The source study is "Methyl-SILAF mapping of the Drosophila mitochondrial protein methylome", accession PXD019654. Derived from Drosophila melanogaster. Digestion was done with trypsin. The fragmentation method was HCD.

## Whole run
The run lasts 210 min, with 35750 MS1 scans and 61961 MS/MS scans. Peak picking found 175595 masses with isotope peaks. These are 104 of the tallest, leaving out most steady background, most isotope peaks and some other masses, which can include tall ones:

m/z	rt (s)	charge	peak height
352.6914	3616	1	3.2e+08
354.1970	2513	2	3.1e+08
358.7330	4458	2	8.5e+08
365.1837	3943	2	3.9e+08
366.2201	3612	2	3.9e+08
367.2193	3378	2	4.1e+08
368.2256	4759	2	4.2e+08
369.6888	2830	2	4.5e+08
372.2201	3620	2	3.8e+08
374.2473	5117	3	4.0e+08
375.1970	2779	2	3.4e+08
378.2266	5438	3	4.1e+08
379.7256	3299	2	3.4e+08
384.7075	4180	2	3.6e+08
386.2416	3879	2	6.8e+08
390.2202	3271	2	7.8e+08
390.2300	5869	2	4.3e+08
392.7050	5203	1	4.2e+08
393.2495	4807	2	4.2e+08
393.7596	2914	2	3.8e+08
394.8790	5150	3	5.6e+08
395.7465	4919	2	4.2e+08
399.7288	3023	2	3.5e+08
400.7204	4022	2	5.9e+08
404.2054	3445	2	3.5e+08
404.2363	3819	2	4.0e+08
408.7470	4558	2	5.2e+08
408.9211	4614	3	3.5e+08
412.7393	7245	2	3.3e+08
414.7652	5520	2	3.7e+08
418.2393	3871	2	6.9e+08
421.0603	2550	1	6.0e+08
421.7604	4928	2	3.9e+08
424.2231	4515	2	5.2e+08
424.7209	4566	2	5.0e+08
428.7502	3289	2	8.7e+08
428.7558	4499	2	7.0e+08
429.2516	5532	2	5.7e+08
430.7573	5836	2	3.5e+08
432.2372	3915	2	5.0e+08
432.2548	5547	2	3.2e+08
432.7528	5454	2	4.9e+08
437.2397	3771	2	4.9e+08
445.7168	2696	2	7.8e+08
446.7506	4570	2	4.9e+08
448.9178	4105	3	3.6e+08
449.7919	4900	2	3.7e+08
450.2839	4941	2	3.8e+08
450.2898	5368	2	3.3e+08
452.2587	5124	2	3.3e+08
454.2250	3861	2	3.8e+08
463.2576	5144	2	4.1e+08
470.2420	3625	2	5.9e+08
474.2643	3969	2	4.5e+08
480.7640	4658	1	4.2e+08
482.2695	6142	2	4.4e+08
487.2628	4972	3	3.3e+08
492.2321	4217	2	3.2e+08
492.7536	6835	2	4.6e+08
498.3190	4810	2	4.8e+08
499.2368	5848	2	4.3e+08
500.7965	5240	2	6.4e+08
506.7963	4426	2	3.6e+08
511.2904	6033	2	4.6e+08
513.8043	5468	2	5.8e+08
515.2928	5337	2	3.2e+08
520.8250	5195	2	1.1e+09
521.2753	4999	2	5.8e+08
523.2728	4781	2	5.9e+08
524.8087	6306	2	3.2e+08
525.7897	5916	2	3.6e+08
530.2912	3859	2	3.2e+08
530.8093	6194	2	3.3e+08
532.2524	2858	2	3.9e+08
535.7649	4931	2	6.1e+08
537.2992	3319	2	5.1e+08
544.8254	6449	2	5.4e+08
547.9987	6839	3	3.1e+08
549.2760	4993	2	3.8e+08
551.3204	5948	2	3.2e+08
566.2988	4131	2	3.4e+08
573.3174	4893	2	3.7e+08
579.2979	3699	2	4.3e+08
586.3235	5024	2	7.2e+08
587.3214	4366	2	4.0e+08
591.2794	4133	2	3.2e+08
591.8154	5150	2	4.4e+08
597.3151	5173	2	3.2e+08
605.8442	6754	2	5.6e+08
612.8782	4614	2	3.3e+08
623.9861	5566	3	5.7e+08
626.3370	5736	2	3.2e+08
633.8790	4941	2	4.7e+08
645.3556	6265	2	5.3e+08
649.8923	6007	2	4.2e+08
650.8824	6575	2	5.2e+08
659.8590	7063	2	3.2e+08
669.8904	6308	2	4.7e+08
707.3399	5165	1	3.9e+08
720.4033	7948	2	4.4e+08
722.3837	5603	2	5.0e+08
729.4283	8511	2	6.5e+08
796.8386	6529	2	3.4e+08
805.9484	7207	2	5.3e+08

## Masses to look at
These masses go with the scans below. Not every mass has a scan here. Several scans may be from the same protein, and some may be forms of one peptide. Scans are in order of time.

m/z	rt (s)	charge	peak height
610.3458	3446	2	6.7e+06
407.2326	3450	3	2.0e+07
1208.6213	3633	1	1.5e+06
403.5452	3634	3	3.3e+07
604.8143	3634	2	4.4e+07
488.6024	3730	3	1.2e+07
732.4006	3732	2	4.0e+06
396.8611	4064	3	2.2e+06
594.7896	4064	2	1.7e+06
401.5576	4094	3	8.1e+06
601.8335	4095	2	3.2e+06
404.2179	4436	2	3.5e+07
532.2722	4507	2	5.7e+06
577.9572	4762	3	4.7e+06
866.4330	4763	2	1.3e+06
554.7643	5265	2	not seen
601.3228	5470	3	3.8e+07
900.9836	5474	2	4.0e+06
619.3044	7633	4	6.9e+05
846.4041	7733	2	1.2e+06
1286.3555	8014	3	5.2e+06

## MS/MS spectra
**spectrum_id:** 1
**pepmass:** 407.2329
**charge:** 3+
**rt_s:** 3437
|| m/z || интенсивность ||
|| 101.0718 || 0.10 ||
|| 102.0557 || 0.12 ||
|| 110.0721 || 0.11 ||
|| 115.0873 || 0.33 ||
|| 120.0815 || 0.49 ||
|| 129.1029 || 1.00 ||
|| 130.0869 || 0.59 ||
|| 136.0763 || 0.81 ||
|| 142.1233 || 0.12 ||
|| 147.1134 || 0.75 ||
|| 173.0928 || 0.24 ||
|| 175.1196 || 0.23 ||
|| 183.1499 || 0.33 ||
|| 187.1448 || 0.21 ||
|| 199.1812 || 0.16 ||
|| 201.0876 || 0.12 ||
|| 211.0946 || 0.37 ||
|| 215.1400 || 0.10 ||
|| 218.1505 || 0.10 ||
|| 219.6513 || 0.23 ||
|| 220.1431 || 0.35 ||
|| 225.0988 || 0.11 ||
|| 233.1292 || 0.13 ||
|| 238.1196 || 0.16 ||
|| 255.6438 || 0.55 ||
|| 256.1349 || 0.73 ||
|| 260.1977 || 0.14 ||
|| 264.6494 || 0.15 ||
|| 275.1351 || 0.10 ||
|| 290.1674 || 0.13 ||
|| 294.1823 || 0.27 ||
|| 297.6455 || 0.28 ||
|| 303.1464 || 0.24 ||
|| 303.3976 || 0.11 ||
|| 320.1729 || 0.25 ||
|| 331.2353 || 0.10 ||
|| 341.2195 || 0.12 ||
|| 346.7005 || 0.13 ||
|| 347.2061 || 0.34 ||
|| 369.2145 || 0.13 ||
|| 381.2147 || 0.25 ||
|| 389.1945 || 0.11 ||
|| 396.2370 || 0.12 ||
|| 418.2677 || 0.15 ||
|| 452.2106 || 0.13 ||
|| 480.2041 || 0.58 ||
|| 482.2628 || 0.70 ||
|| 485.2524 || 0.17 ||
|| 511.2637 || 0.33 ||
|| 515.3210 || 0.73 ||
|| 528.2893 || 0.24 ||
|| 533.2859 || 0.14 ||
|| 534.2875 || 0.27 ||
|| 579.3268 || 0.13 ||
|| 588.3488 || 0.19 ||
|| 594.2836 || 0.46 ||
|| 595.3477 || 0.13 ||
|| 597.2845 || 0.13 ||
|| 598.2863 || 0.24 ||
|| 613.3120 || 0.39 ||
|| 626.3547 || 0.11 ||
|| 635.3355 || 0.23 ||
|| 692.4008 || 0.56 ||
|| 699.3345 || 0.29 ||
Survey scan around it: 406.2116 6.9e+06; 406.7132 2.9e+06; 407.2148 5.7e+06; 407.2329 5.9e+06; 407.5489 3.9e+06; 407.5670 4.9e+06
Fragment annotation:
y1: 147.1134
y2: 294.1823
y3: 381.2147
y4: 482.2628
y5: 595.3477
y6: 692.4008
y6++: 346.7005
b4: 528.2893
b4++: 264.6494
y1-H2O: 129.1029
y1-NH3: 130.0869
b3-NH3: 396.2370
b4-NH3: 511.2637
b4-H2O++: 255.6438
b4-NH3++: 256.1349
a1: 101.0718
imm(F): 120.0815
What it could be:
1. QKRDPITSFK | firm, 99%
Protein: Pyruvate dehydrogenase E1 component subunit alpha (Pdha1, Q7KVX1)

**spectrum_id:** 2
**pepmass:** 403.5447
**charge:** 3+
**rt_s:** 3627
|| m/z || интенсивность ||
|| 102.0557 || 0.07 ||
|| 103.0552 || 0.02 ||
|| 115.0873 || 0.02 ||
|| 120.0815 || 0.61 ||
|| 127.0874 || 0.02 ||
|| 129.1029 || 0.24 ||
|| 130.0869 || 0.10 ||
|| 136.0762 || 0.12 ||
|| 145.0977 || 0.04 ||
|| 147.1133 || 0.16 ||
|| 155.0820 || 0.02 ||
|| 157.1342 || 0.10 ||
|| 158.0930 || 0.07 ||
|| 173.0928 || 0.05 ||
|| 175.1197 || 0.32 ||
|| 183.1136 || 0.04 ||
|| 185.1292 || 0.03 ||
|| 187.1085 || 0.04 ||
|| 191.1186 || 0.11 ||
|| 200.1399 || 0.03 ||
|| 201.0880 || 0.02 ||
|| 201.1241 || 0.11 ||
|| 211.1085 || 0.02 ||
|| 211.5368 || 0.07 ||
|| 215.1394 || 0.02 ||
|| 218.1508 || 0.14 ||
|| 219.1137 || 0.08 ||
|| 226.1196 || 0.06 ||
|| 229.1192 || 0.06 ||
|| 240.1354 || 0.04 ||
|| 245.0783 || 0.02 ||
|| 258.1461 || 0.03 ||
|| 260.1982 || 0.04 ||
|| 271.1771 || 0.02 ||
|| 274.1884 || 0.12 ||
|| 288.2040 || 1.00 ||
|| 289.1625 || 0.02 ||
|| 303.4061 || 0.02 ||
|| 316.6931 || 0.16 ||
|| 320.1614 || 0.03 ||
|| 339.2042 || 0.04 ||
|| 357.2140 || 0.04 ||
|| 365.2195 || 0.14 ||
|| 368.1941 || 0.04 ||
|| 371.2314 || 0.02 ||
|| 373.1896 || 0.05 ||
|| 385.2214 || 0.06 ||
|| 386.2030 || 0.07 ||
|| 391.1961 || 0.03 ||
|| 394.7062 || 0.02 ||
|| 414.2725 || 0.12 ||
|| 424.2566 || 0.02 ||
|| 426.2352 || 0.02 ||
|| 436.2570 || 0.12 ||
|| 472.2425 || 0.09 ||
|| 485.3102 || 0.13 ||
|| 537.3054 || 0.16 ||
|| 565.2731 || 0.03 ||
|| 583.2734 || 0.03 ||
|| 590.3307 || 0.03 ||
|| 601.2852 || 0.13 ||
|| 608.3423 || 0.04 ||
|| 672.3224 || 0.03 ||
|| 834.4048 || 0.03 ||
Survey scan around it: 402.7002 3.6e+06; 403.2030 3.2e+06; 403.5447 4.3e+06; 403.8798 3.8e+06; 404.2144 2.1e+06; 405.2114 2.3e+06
Fragment annotation:
y1: 147.1133
y2: 218.1508
y3: 365.2195
y3++: 183.1136
y4: 436.2570
y5: 537.3054
y6: 608.3423
b2: 258.1461
b3: 357.2140
b4: 472.2425
b5: 601.2852
b6: 672.3224
y1-H2O: 129.1029
y1-NH3: 130.0869
y2-H2O: 200.1399
y2-NH3: 201.1241
y6-H2O: 590.3307
y8-H2O: 834.4048
b2-H2O: 240.1354
b3-H2O: 339.2042
b5-H2O: 583.2734
int TAF: 320.1614
int ATAF: 391.1961
imm(E): 102.0557
imm(F): 120.0815
What it could be:
1. KEVDEATAFAK | firm, 99%
Protein: Pyruvate dehydrogenase E1 component subunit alpha (Pdha1, Q7KVX1)

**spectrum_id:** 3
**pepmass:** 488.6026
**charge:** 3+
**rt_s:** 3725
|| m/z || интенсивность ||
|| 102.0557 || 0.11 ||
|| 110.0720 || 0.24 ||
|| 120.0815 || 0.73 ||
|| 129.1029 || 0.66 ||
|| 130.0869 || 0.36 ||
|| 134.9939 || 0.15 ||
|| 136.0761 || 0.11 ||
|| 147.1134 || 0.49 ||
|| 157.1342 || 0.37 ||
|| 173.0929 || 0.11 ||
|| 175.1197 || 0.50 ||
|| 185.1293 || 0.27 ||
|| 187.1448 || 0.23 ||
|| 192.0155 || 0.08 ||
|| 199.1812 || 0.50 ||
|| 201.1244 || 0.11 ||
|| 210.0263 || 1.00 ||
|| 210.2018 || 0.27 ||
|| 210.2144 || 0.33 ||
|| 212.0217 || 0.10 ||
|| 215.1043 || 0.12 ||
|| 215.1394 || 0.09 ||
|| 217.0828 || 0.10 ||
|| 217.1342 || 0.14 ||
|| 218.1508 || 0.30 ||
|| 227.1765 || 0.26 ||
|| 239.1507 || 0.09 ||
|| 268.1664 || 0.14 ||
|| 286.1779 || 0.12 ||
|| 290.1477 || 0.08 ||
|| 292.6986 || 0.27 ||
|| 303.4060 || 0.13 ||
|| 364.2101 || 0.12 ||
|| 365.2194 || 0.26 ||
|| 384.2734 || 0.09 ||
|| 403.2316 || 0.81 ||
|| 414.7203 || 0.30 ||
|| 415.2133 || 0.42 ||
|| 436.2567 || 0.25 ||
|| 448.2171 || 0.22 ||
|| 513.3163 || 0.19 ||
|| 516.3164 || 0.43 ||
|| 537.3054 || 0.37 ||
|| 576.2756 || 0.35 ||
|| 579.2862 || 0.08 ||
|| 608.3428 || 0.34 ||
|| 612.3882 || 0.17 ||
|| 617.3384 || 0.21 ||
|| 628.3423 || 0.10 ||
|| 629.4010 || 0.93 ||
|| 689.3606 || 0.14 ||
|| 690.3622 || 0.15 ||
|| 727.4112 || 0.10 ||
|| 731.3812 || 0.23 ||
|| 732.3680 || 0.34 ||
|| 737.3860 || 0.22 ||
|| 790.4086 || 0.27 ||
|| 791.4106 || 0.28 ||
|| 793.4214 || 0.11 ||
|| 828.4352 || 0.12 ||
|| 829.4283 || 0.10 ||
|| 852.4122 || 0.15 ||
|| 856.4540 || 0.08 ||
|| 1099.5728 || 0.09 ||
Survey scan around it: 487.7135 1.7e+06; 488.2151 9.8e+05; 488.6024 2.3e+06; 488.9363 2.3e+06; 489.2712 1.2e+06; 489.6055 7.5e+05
Relative to scan 2, this peptide measures about 255.17 Da heavier. Recurring here: that scan's y1, y2, y3, y4, y5 and y6. Moved by the same mass: that scan's b2 to 513.3163 (b4 here), b3 to 612.3882 (b5 here), b4 to 727.4112 (b6 here), b5 to 856.4540 (b7 here).
Fragment annotation:
y1: 147.1134
y2: 218.1508
y3: 365.2194
y4: 436.2567
y5: 537.3054
y6: 608.3428
y7: 737.3860
y8: 852.4122
b3: 384.2734
b4: 513.3163
b5: 612.3882
b6: 727.4112
b6++: 364.2101
b7: 856.4540
b10: 1099.5728
y1-H2O: 129.1029
y1-NH3: 130.0869
y2-NH3: 201.1244
b2-NH3: 239.1507
imm(E): 102.0557
imm(F): 120.0815
What it could be:
1. VRKEVDEATAFAK | firm, 99%
Protein: Pyruvate dehydrogenase E1 component subunit alpha (Pdha1, Q7KVX1)
Likely also present: ALTIQASDR (2+), giving y1 175.1197, b2 185.1293, b3 286.1779, y2 290.1477, y4 448.2171, y5 576.2756, y6 689.3606, y7 790.4086

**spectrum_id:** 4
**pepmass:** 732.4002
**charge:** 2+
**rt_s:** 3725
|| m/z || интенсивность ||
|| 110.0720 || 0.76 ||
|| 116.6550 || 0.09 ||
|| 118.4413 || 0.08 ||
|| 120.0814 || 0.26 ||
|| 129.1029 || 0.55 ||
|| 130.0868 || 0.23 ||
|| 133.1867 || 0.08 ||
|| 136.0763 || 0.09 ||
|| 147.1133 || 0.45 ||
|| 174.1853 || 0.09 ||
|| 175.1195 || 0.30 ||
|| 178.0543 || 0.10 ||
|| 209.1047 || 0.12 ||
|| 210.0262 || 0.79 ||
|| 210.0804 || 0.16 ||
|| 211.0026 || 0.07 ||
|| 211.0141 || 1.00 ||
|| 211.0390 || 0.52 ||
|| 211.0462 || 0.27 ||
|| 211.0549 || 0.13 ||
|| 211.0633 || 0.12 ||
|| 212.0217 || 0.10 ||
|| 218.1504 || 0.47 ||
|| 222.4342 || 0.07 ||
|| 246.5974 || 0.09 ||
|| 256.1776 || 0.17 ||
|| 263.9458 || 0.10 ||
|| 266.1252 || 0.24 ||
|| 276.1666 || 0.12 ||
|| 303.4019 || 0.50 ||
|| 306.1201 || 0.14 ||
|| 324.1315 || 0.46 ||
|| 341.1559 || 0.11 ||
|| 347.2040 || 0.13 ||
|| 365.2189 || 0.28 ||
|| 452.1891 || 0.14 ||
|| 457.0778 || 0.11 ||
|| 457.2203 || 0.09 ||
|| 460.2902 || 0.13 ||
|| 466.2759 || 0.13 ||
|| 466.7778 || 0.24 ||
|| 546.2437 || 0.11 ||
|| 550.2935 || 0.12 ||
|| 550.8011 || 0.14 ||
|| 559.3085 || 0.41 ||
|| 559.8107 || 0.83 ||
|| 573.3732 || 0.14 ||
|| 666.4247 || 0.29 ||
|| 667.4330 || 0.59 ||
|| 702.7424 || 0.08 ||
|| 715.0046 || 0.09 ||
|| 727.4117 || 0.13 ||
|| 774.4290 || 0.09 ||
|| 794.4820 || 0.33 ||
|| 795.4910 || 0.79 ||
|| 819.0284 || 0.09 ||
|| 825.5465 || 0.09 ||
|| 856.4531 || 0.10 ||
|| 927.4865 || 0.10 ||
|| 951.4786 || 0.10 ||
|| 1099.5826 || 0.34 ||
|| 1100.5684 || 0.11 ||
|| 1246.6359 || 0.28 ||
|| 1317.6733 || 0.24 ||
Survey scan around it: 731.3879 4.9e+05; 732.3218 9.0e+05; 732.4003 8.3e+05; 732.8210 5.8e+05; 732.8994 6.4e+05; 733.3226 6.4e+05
The same neutral mass as scan 3, in a different charge state and at about the same time. Recurring here: that scan's b6, b7, b10, y1, y2 and y3.
Fragment annotation:
y1: 147.1133
y2: 218.1504
y3: 365.2189
y9: 951.4786
b2: 256.1776
b6: 727.4117
b7: 856.4531
b8: 927.4865
b10: 1099.5826
b10++: 550.2935
b11: 1246.6359
b12: 1317.6733
y1-H2O: 129.1029
y1-NH3: 130.0868
imm(F): 120.0814
What it could be:
1. VRKEVDEATAFAK | firm, 99%
Protein: Pyruvate dehydrogenase E1 component subunit alpha (Pdha1, Q7KVX1)

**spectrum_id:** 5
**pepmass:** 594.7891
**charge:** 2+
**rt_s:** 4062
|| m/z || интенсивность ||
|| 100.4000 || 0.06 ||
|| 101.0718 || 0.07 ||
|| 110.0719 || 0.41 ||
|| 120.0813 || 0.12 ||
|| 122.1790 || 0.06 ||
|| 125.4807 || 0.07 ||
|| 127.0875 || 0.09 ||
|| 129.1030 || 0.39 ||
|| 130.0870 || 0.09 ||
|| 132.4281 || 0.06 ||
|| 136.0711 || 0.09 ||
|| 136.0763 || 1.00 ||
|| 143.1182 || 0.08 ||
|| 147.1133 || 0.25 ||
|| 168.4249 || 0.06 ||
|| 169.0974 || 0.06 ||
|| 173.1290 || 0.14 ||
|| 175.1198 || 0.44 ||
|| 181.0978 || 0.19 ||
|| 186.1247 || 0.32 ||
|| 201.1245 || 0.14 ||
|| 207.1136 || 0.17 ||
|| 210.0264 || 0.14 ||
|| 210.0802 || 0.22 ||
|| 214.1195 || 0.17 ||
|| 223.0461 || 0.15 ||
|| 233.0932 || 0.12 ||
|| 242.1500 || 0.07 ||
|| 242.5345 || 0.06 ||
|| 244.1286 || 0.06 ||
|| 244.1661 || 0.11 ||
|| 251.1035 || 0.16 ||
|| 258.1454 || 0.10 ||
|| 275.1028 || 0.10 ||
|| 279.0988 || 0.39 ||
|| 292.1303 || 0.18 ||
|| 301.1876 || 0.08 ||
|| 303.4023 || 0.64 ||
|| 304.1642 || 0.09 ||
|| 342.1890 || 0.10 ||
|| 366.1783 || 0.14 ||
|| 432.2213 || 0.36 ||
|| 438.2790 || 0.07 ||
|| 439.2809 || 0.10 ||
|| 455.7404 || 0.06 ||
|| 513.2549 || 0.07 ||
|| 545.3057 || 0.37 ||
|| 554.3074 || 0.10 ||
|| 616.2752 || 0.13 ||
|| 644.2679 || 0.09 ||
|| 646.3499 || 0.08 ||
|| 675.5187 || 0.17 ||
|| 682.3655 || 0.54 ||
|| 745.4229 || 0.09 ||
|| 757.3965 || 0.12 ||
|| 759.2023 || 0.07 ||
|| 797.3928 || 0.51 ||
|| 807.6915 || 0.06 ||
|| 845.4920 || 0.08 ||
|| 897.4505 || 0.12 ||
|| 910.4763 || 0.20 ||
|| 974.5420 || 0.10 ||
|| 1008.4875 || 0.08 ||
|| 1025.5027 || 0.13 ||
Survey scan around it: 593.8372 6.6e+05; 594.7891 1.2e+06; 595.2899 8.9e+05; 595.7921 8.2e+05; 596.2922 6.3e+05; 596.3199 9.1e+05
Fragment annotation:
y1: 175.1198
y2: 304.1642
y3: 432.2213
y4: 545.3057
y5: 682.3655
y6: 797.3928
y7: 910.4763
y7++: 455.7404
y8: 1025.5027
y8++: 513.2549
b2: 279.0988
b5: 644.2679
a2: 251.1035
a5: 616.2752
int IQ: 242.1500
int IDH: 366.1783
imm(Q): 101.0718
imm(H): 110.0719
imm(Y): 136.0763
What it could be:
1. YDIDHIQER | firm, 99%
Protein: Pyruvate dehydrogenase E1 component subunit alpha (Pdha1, Q7KVX1)

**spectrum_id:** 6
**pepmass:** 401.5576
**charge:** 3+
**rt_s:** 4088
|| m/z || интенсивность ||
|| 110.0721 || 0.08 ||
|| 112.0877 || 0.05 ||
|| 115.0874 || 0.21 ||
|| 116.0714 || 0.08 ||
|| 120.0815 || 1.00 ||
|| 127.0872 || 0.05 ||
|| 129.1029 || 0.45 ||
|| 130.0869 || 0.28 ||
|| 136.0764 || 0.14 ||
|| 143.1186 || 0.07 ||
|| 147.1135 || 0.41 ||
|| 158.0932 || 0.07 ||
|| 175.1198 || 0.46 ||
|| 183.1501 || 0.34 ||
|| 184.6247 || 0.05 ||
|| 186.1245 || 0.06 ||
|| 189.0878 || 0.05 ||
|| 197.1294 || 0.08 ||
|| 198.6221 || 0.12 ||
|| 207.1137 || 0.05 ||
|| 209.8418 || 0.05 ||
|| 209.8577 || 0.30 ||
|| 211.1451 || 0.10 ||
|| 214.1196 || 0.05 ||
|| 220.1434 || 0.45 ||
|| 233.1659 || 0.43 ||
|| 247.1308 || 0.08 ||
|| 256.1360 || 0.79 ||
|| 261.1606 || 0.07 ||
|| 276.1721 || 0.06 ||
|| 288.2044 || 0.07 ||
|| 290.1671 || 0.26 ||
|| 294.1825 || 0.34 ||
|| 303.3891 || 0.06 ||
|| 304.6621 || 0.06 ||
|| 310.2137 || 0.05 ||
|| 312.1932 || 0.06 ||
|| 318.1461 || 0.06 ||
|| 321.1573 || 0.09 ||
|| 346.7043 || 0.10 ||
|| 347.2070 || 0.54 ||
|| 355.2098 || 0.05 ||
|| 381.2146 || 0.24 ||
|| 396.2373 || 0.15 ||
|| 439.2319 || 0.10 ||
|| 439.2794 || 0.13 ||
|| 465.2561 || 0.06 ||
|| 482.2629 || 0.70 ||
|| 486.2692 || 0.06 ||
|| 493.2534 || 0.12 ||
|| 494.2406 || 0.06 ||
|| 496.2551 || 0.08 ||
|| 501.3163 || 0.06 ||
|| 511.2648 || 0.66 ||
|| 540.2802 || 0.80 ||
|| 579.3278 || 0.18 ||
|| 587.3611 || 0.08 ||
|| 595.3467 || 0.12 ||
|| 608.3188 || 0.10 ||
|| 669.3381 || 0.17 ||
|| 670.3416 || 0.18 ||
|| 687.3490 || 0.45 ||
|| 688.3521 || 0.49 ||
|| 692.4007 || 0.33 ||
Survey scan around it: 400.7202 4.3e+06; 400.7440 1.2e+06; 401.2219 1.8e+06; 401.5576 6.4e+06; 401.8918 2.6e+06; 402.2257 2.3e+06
Against scan 1, this peptide measures about 17.03 Da lighter. Recurring here: scan 1's y1, y2, y3, y4, y5, y6 and y6++. Moved by the same mass, divided by the ion's charge: that scan's b4 to 511.2648, b4++ to 256.1360.
Fragment annotation:
y1: 147.1135
y2: 294.1825
y3: 381.2146
y4: 482.2629
y5: 595.3467
y6: 692.4007
y6++: 346.7043
b3: 396.2373
b3++: 198.6221
b4: 511.2648
b4++: 256.1360
b5: 608.3188
b5++: 304.6621
y1-H2O: 129.1029
y1-NH3: 130.0869
y2-H2O: 276.1721
b4-H2O: 493.2534
b4-NH3: 494.2406
b4-H2O++: 247.1308
int PI-CO: 183.1501
int TS: 189.0878
int PI: 211.1451
int PIT: 312.1932
imm(R-NH3): 112.0877
imm(F): 120.0815
What it could be:
1. (pyro)-QKRDPITSFK | firm, 99%
Protein: Pyruvate dehydrogenase E1 component subunit alpha (Pdha1, Q7KVX1)

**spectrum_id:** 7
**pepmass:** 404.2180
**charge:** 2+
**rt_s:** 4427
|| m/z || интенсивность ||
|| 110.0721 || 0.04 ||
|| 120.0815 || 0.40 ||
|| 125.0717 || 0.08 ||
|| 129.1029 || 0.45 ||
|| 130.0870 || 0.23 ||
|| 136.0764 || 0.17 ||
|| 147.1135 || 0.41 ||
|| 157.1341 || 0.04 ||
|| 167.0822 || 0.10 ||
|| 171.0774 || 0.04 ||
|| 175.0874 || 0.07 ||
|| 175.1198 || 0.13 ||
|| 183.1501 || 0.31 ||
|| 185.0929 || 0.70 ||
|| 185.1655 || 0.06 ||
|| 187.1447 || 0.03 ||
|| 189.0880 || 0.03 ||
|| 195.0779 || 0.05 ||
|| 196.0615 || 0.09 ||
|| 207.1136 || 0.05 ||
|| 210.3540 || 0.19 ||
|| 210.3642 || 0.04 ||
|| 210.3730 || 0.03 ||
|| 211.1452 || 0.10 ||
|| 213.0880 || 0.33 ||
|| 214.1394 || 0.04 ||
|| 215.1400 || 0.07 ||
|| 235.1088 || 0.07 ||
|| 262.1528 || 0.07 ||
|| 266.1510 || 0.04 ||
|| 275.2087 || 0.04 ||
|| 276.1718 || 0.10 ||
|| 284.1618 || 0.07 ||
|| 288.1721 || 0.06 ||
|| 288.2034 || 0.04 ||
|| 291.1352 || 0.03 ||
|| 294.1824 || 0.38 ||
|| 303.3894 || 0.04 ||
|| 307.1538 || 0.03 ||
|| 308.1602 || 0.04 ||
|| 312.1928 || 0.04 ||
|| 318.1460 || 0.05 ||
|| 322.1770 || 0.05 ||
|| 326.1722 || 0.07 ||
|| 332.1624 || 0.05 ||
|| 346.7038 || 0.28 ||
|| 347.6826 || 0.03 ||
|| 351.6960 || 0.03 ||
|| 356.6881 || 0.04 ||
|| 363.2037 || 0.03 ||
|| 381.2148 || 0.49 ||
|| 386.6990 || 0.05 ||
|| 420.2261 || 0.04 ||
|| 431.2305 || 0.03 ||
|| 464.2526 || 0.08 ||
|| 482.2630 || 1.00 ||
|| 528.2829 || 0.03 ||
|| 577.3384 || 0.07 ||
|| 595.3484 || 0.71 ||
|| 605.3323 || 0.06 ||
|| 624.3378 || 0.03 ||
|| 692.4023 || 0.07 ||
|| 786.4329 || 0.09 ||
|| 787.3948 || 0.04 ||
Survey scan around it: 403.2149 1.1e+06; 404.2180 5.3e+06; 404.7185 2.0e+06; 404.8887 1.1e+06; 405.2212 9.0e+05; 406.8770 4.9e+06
Relative to scan 1, this peptide measures about 412.26 Da lighter. Recurring here: scan 1's y1, y2, y3, y4, y5, y6 and y6++.
Fragment annotation:
y1: 147.1135
y2: 294.1824
y3: 381.2148
y4: 482.2630
y5: 595.3484
y6: 692.4023
y6++: 346.7038
b2: 213.0880
b3: 326.1722
y1-H2O: 129.1029
y1-NH3: 130.0870
y2-H2O: 276.1718
y3-H2O: 363.2037
y4-H2O: 464.2526
y5-H2O: 577.3384
b2-H2O: 195.0779
b3-H2O: 308.1602
a2: 185.0929
int TS-H2O: 171.0774
int PI-CO: 183.1501
int IT-CO: 187.1447
int TS: 189.0880
int SF-CO: 207.1136
int PI: 211.1452
int IT: 215.1400
int SF: 235.1088
int PIT: 312.1928
imm(F): 120.0815
What it could be:
1. DPITSFK | firm, 99%
Protein: Pyruvate dehydrogenase E1 component subunit alpha (Pdha1, Q7KVX1)

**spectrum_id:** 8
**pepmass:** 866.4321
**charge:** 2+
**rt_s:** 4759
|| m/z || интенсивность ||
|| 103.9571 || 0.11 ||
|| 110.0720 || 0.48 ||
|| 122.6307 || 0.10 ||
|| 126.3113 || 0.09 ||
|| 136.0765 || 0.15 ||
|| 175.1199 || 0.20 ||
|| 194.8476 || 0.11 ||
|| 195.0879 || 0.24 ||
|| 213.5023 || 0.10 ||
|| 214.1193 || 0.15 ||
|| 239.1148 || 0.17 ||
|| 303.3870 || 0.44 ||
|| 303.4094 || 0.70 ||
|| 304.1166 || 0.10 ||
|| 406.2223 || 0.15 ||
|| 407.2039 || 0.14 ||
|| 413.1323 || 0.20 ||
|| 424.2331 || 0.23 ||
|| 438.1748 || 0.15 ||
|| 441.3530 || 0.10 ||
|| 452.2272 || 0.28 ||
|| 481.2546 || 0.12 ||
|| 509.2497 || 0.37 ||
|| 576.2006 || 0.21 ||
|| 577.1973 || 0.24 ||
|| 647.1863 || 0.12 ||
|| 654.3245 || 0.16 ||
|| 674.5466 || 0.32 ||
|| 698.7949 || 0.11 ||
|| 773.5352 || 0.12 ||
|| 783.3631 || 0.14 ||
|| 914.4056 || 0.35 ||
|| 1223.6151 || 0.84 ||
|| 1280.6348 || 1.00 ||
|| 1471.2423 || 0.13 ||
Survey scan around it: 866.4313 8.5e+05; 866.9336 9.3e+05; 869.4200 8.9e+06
Fragment annotation:
y1: 175.1199
y5: 654.3245
y6: 783.3631
y7: 914.4056
y10: 1223.6151
y11: 1280.6348
b2: 214.1193
b4: 452.2272
b5: 509.2497
a4: 424.2331
a5: 481.2546
int HG: 195.0879
int TH: 239.1148
imm(H): 110.0720
imm(Y): 136.0765
What it could be:
1. VNTHGPLVMETNTYR | firm, 99%
Protein: Pyruvate dehydrogenase E1 component subunit alpha (Pdha1, Q7KVX1)

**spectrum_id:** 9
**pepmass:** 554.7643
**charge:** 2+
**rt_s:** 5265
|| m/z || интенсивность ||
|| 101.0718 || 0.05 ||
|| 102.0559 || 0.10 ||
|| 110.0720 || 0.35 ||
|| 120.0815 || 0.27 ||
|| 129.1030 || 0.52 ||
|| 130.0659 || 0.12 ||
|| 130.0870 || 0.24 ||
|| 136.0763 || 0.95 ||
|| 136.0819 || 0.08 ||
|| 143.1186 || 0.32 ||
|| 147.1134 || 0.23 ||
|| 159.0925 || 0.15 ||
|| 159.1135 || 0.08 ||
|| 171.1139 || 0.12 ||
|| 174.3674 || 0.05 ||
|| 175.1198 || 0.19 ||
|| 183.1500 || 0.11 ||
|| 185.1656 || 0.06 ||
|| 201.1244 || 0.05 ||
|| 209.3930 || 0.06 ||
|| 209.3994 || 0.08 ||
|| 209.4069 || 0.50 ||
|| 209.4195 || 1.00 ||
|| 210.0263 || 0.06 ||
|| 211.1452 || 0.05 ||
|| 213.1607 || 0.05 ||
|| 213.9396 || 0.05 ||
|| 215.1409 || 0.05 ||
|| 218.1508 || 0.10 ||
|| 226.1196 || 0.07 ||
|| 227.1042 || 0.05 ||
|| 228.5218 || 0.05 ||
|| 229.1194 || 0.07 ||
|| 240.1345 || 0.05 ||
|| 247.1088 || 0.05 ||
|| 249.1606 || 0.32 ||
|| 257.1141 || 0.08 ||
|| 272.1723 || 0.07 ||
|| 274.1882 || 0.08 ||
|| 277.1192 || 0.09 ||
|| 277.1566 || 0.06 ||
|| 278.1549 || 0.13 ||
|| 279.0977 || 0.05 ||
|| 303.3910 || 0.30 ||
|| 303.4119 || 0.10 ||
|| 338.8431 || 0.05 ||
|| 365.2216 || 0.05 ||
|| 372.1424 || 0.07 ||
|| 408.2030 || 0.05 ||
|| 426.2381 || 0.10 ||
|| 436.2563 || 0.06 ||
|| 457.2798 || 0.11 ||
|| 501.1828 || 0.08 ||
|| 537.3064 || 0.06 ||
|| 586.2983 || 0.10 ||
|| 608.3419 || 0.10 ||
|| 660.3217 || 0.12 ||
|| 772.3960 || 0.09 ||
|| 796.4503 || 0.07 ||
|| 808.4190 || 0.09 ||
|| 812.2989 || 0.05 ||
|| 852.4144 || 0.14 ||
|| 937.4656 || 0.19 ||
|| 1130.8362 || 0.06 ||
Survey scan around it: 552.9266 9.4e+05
Against scan 2, this peptide measures about 100.10 Da lighter. Recurring here: that scan's y1, y2, y3, y4, y5 and y6. Moved by the same mass: scan 2's b3 to 257.1141 (b2 here), b4 to 372.1424 (b3 here), b5 to 501.1828 (b4 here).
Fragment annotation:
y1: 147.1134
y2: 218.1508
y3: 365.2216
y4: 436.2563
y5: 537.3064
y6: 608.3419
y8: 852.4144
b2: 257.1141
b3: 372.1424
b4: 501.1828
y1-H2O: 129.1030
y1-NH3: 130.0870
y2-NH3: 201.1244
a2: 229.1194
imm(E): 102.0559
imm(F): 120.0815
What it could be:
1. (fo)-EVDEATAFAK | good, 90%
Protein: Pyruvate dehydrogenase E1 component subunit alpha (Pdha1, Q7KVX1)

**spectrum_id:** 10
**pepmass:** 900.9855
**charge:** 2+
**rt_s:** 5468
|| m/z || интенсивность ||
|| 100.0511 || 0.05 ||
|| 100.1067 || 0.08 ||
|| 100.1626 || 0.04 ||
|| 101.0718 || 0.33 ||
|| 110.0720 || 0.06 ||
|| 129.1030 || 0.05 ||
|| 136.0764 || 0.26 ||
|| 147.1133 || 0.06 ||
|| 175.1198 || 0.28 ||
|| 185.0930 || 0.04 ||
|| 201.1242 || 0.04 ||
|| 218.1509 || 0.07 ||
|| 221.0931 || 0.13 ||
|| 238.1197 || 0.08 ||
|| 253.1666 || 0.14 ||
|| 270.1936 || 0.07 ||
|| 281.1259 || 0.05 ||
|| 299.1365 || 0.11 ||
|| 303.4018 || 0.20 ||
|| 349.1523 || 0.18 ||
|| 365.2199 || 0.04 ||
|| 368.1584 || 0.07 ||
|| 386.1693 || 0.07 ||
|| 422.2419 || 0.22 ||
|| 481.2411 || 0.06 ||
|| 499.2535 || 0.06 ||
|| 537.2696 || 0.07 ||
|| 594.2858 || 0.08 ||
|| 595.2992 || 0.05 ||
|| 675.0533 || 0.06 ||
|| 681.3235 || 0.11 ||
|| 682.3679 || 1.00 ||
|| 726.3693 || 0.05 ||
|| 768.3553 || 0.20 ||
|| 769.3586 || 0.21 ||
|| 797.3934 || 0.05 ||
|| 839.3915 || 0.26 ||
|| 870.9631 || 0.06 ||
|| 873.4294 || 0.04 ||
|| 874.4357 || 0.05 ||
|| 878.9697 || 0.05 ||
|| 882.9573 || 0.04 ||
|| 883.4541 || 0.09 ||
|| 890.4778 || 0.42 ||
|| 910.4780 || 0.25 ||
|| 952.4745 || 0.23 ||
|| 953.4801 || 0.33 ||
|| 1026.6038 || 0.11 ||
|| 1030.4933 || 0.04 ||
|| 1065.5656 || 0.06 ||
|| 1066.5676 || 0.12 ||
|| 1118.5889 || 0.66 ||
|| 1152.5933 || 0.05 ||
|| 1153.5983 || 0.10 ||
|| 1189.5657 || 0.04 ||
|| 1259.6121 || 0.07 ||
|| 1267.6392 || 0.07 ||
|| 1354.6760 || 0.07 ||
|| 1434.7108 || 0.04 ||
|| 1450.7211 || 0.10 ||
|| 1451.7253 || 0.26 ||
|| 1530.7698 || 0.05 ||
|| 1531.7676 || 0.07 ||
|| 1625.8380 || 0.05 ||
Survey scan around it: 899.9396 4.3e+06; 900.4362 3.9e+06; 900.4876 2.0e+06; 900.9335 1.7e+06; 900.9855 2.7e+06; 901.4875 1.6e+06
Fragment annotation:
y1: 175.1198
y5: 682.3679
y6: 797.3934
y7: 910.4780
y10: 1259.6121
y13: 1530.7698
b2: 270.1936
b8: 890.4778
b10: 1118.5889
b14: 1625.8380
y11-H2O: 1354.6760
b2-NH3: 253.1666
imm(Q): 101.0718
imm(H): 110.0720
imm(Y): 136.0764
y13 isotope: 1531.7676
What it could be:
1. LRGTIAYDIDHIQER as its M+1 isotope | good, 85%
Protein: Pyruvate dehydrogenase E1 component subunit alpha (Pdha1, Q7KVX1)

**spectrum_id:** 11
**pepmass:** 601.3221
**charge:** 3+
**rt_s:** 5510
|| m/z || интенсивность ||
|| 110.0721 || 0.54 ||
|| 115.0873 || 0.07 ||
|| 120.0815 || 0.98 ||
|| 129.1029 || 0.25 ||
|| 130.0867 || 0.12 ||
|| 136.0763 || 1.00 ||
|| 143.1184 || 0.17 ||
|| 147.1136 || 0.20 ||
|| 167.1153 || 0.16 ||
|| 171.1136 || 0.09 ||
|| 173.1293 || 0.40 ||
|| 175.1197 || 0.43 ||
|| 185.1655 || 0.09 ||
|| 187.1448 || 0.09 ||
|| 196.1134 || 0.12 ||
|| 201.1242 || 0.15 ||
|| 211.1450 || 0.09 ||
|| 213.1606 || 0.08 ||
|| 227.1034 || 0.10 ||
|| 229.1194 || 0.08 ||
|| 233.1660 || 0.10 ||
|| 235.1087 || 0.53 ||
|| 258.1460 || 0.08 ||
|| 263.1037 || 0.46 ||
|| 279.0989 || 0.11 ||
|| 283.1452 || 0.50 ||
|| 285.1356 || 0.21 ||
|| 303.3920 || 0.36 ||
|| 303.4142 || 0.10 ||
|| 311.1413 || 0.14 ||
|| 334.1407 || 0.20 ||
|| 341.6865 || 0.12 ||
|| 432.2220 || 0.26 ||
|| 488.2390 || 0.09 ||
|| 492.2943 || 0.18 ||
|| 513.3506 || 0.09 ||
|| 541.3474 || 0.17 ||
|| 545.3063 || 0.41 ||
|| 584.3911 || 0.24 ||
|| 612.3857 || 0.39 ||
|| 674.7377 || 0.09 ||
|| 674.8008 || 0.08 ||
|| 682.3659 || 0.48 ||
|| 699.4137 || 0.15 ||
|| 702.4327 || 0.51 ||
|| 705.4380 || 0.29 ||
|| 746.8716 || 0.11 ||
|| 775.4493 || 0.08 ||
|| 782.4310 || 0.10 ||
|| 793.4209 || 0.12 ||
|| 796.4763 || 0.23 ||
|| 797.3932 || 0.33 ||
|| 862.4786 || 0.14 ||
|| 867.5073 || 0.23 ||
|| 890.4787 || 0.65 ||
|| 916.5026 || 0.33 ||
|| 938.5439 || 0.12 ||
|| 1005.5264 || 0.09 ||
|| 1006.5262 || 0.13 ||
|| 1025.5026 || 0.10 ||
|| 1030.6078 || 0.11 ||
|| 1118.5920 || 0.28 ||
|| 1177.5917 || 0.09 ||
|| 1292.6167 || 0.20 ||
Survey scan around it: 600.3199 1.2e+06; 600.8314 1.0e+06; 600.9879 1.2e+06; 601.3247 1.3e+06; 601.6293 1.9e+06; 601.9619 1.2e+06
Fragment annotation:
y1: 175.1197
y3: 432.2220
y4: 545.3063
y5: 682.3659
y5++: 341.6865
y6: 797.3932
y8: 1025.5026
b5: 541.3474
b6: 612.3857
b7: 775.4493
b8: 890.4787
b10: 1118.5920
a5: 513.3506
a6: 584.3911
a8: 862.4786
imm(H): 110.0721
imm(Y): 136.0763
What it could be:
1. LRGTIAYDIDHIQER as its M+2 isotope | firm, 99%
Protein: Pyruvate dehydrogenase E1 component subunit alpha (Pdha1, Q7KVX1)

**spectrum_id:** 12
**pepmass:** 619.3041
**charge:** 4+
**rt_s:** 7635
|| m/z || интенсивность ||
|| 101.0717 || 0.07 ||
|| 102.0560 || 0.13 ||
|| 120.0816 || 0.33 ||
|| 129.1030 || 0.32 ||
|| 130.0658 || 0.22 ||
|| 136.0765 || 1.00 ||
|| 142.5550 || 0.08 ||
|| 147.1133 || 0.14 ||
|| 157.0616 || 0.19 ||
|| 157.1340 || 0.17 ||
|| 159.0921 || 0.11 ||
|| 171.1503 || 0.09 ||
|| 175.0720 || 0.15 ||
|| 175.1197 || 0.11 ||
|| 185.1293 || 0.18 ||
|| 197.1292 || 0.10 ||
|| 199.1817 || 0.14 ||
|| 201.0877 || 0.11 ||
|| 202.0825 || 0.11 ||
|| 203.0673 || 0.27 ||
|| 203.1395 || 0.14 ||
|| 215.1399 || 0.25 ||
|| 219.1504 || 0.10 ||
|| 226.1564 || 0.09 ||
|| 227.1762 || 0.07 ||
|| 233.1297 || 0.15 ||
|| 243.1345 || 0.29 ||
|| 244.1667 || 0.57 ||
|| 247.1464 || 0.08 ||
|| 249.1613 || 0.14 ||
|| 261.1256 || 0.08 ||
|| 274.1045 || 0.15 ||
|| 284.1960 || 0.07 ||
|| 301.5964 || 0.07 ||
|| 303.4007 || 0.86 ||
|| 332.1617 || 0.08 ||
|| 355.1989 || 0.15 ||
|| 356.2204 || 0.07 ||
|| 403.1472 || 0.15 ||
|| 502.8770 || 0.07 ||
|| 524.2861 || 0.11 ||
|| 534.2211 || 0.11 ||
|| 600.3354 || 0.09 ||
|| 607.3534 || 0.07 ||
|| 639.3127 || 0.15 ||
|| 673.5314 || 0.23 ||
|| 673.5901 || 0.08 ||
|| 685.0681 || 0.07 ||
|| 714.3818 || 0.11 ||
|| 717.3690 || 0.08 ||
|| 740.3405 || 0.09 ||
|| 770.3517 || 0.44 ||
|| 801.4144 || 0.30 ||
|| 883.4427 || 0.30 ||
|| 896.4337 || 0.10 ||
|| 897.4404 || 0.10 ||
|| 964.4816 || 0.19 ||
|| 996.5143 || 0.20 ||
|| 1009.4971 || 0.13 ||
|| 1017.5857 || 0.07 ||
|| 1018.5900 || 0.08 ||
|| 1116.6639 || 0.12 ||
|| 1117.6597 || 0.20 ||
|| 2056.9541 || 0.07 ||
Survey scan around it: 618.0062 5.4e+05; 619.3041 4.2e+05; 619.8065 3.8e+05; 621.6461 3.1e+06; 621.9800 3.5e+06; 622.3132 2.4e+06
Fragment annotation:
y1: 147.1133
y2: 244.1667
y5: 600.3354
y6: 714.3818
y7: 801.4144
y8: 964.4816
b2: 203.0673
b3: 274.1045
b4: 403.1472
b10: 1009.4971
y1-H2O: 129.1030
y2-H2O: 226.1564
y3-H2O: 355.1989
a2: 175.0720
imm(E): 102.0560
imm(Y): 136.0765
imm(W): 159.0921
What it could be:
1. SDAELGVSHLWTDVYSNNLEPK | good, 90%
Protein: Pyruvate dehydrogenase E1 component subunit alpha (Pdha1, Q7KVX1)

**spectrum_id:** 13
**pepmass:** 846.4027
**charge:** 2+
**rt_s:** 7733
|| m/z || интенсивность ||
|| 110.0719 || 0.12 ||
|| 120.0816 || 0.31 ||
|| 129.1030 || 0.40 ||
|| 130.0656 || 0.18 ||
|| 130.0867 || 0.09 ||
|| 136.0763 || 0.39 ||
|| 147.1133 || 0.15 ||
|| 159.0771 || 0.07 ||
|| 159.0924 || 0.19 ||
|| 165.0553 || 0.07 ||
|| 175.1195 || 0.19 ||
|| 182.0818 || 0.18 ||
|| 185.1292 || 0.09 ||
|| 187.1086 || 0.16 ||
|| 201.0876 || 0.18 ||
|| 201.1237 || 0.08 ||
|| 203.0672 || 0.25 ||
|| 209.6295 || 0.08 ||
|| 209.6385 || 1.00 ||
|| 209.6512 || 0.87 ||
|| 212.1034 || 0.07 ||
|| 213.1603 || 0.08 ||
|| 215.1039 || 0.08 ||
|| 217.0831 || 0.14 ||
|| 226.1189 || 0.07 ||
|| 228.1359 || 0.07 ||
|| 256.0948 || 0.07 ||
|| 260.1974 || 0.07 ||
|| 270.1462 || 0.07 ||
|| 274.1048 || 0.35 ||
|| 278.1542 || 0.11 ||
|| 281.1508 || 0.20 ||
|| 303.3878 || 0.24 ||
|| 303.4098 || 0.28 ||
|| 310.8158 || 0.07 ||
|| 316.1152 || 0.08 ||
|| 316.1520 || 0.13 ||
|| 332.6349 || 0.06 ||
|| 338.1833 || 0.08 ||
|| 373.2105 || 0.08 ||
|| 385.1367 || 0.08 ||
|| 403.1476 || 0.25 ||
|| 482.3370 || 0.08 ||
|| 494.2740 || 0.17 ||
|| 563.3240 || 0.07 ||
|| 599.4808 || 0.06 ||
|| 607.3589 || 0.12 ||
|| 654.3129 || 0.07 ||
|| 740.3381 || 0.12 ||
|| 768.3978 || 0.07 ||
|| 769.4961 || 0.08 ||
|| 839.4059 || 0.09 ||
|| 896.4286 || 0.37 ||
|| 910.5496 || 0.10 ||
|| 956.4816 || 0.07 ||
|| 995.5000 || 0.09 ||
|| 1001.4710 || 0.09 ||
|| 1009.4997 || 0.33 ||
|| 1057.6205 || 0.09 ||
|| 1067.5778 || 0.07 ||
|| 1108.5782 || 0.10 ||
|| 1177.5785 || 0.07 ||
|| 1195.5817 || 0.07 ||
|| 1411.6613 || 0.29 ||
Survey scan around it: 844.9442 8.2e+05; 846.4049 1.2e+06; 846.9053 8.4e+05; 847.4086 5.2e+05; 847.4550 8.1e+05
Compared with scan 12, this peptide measures about 782.40 Da lighter. Recurring here: that scan's b2, b3, b4 and b10. Moved by the same mass: scan 12's y8 to 182.0818 (y1 here).
Fragment annotation:
y1: 182.0818
y2: 281.1508
b2: 203.0672
b3: 274.1048
b4: 403.1476
b10: 1009.4997
b11: 1195.5817
b13: 1411.6613
b3-H2O: 256.0948
b4-H2O: 385.1367
b7-H2O: 654.3129
b11-H2O: 1177.5785
int DAE: 316.1152
int TDV: 316.1520
int SHL: 338.1833
imm(H): 110.0719
imm(Y): 136.0763
imm(W): 159.0924
What it could be:
1. SDAELGVSHLWTDVY | firm, 99%
Protein: Pyruvate dehydrogenase E1 component subunit alpha (Pdha1, Q7KVX1)

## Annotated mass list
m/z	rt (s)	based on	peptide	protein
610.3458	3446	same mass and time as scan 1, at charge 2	QKRDPITSFK	Pdha1
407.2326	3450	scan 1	QKRDPITSFK	Pdha1
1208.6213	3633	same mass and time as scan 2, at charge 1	KEVDEATAFAK	Pdha1
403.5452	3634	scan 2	KEVDEATAFAK	Pdha1
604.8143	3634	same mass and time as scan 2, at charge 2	KEVDEATAFAK	Pdha1
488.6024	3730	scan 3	VRKEVDEATAFAK	Pdha1
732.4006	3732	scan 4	VRKEVDEATAFAK	Pdha1
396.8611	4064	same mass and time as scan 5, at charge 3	YDIDHIQER	Pdha1
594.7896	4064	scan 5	YDIDHIQER	Pdha1
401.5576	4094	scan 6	(pyro)-QKRDPITSFK	Pdha1
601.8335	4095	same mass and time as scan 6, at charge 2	(pyro)-QKRDPITSFK	Pdha1
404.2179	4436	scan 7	DPITSFK	Pdha1
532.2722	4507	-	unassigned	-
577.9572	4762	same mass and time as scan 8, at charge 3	VNTHGPLVMETNTYR	Pdha1
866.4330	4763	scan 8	VNTHGPLVMETNTYR	Pdha1
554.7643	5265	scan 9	(fo)-EVDEATAFAK	Pdha1
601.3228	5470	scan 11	LRGTIAYDIDHIQER as its M+2 isotope	Pdha1
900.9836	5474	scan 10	LRGTIAYDIDHIQER as its M+1 isotope	Pdha1
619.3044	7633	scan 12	SDAELGVSHLWTDVYSNNLEPK	Pdha1
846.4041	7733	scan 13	SDAELGVSHLWTDVY	Pdha1
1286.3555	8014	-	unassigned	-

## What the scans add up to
- Scans 1, 2, 3, 4, 5, 6, 7, 8, 9, 10, 11, 12 and 13: 10 peptides of Pyruvate dehydrogenase E1 component subunit alpha (Pdha1, Q7KVX1). These scans cover residues 321-335, 359-368 and 389-438 of its 443 residues.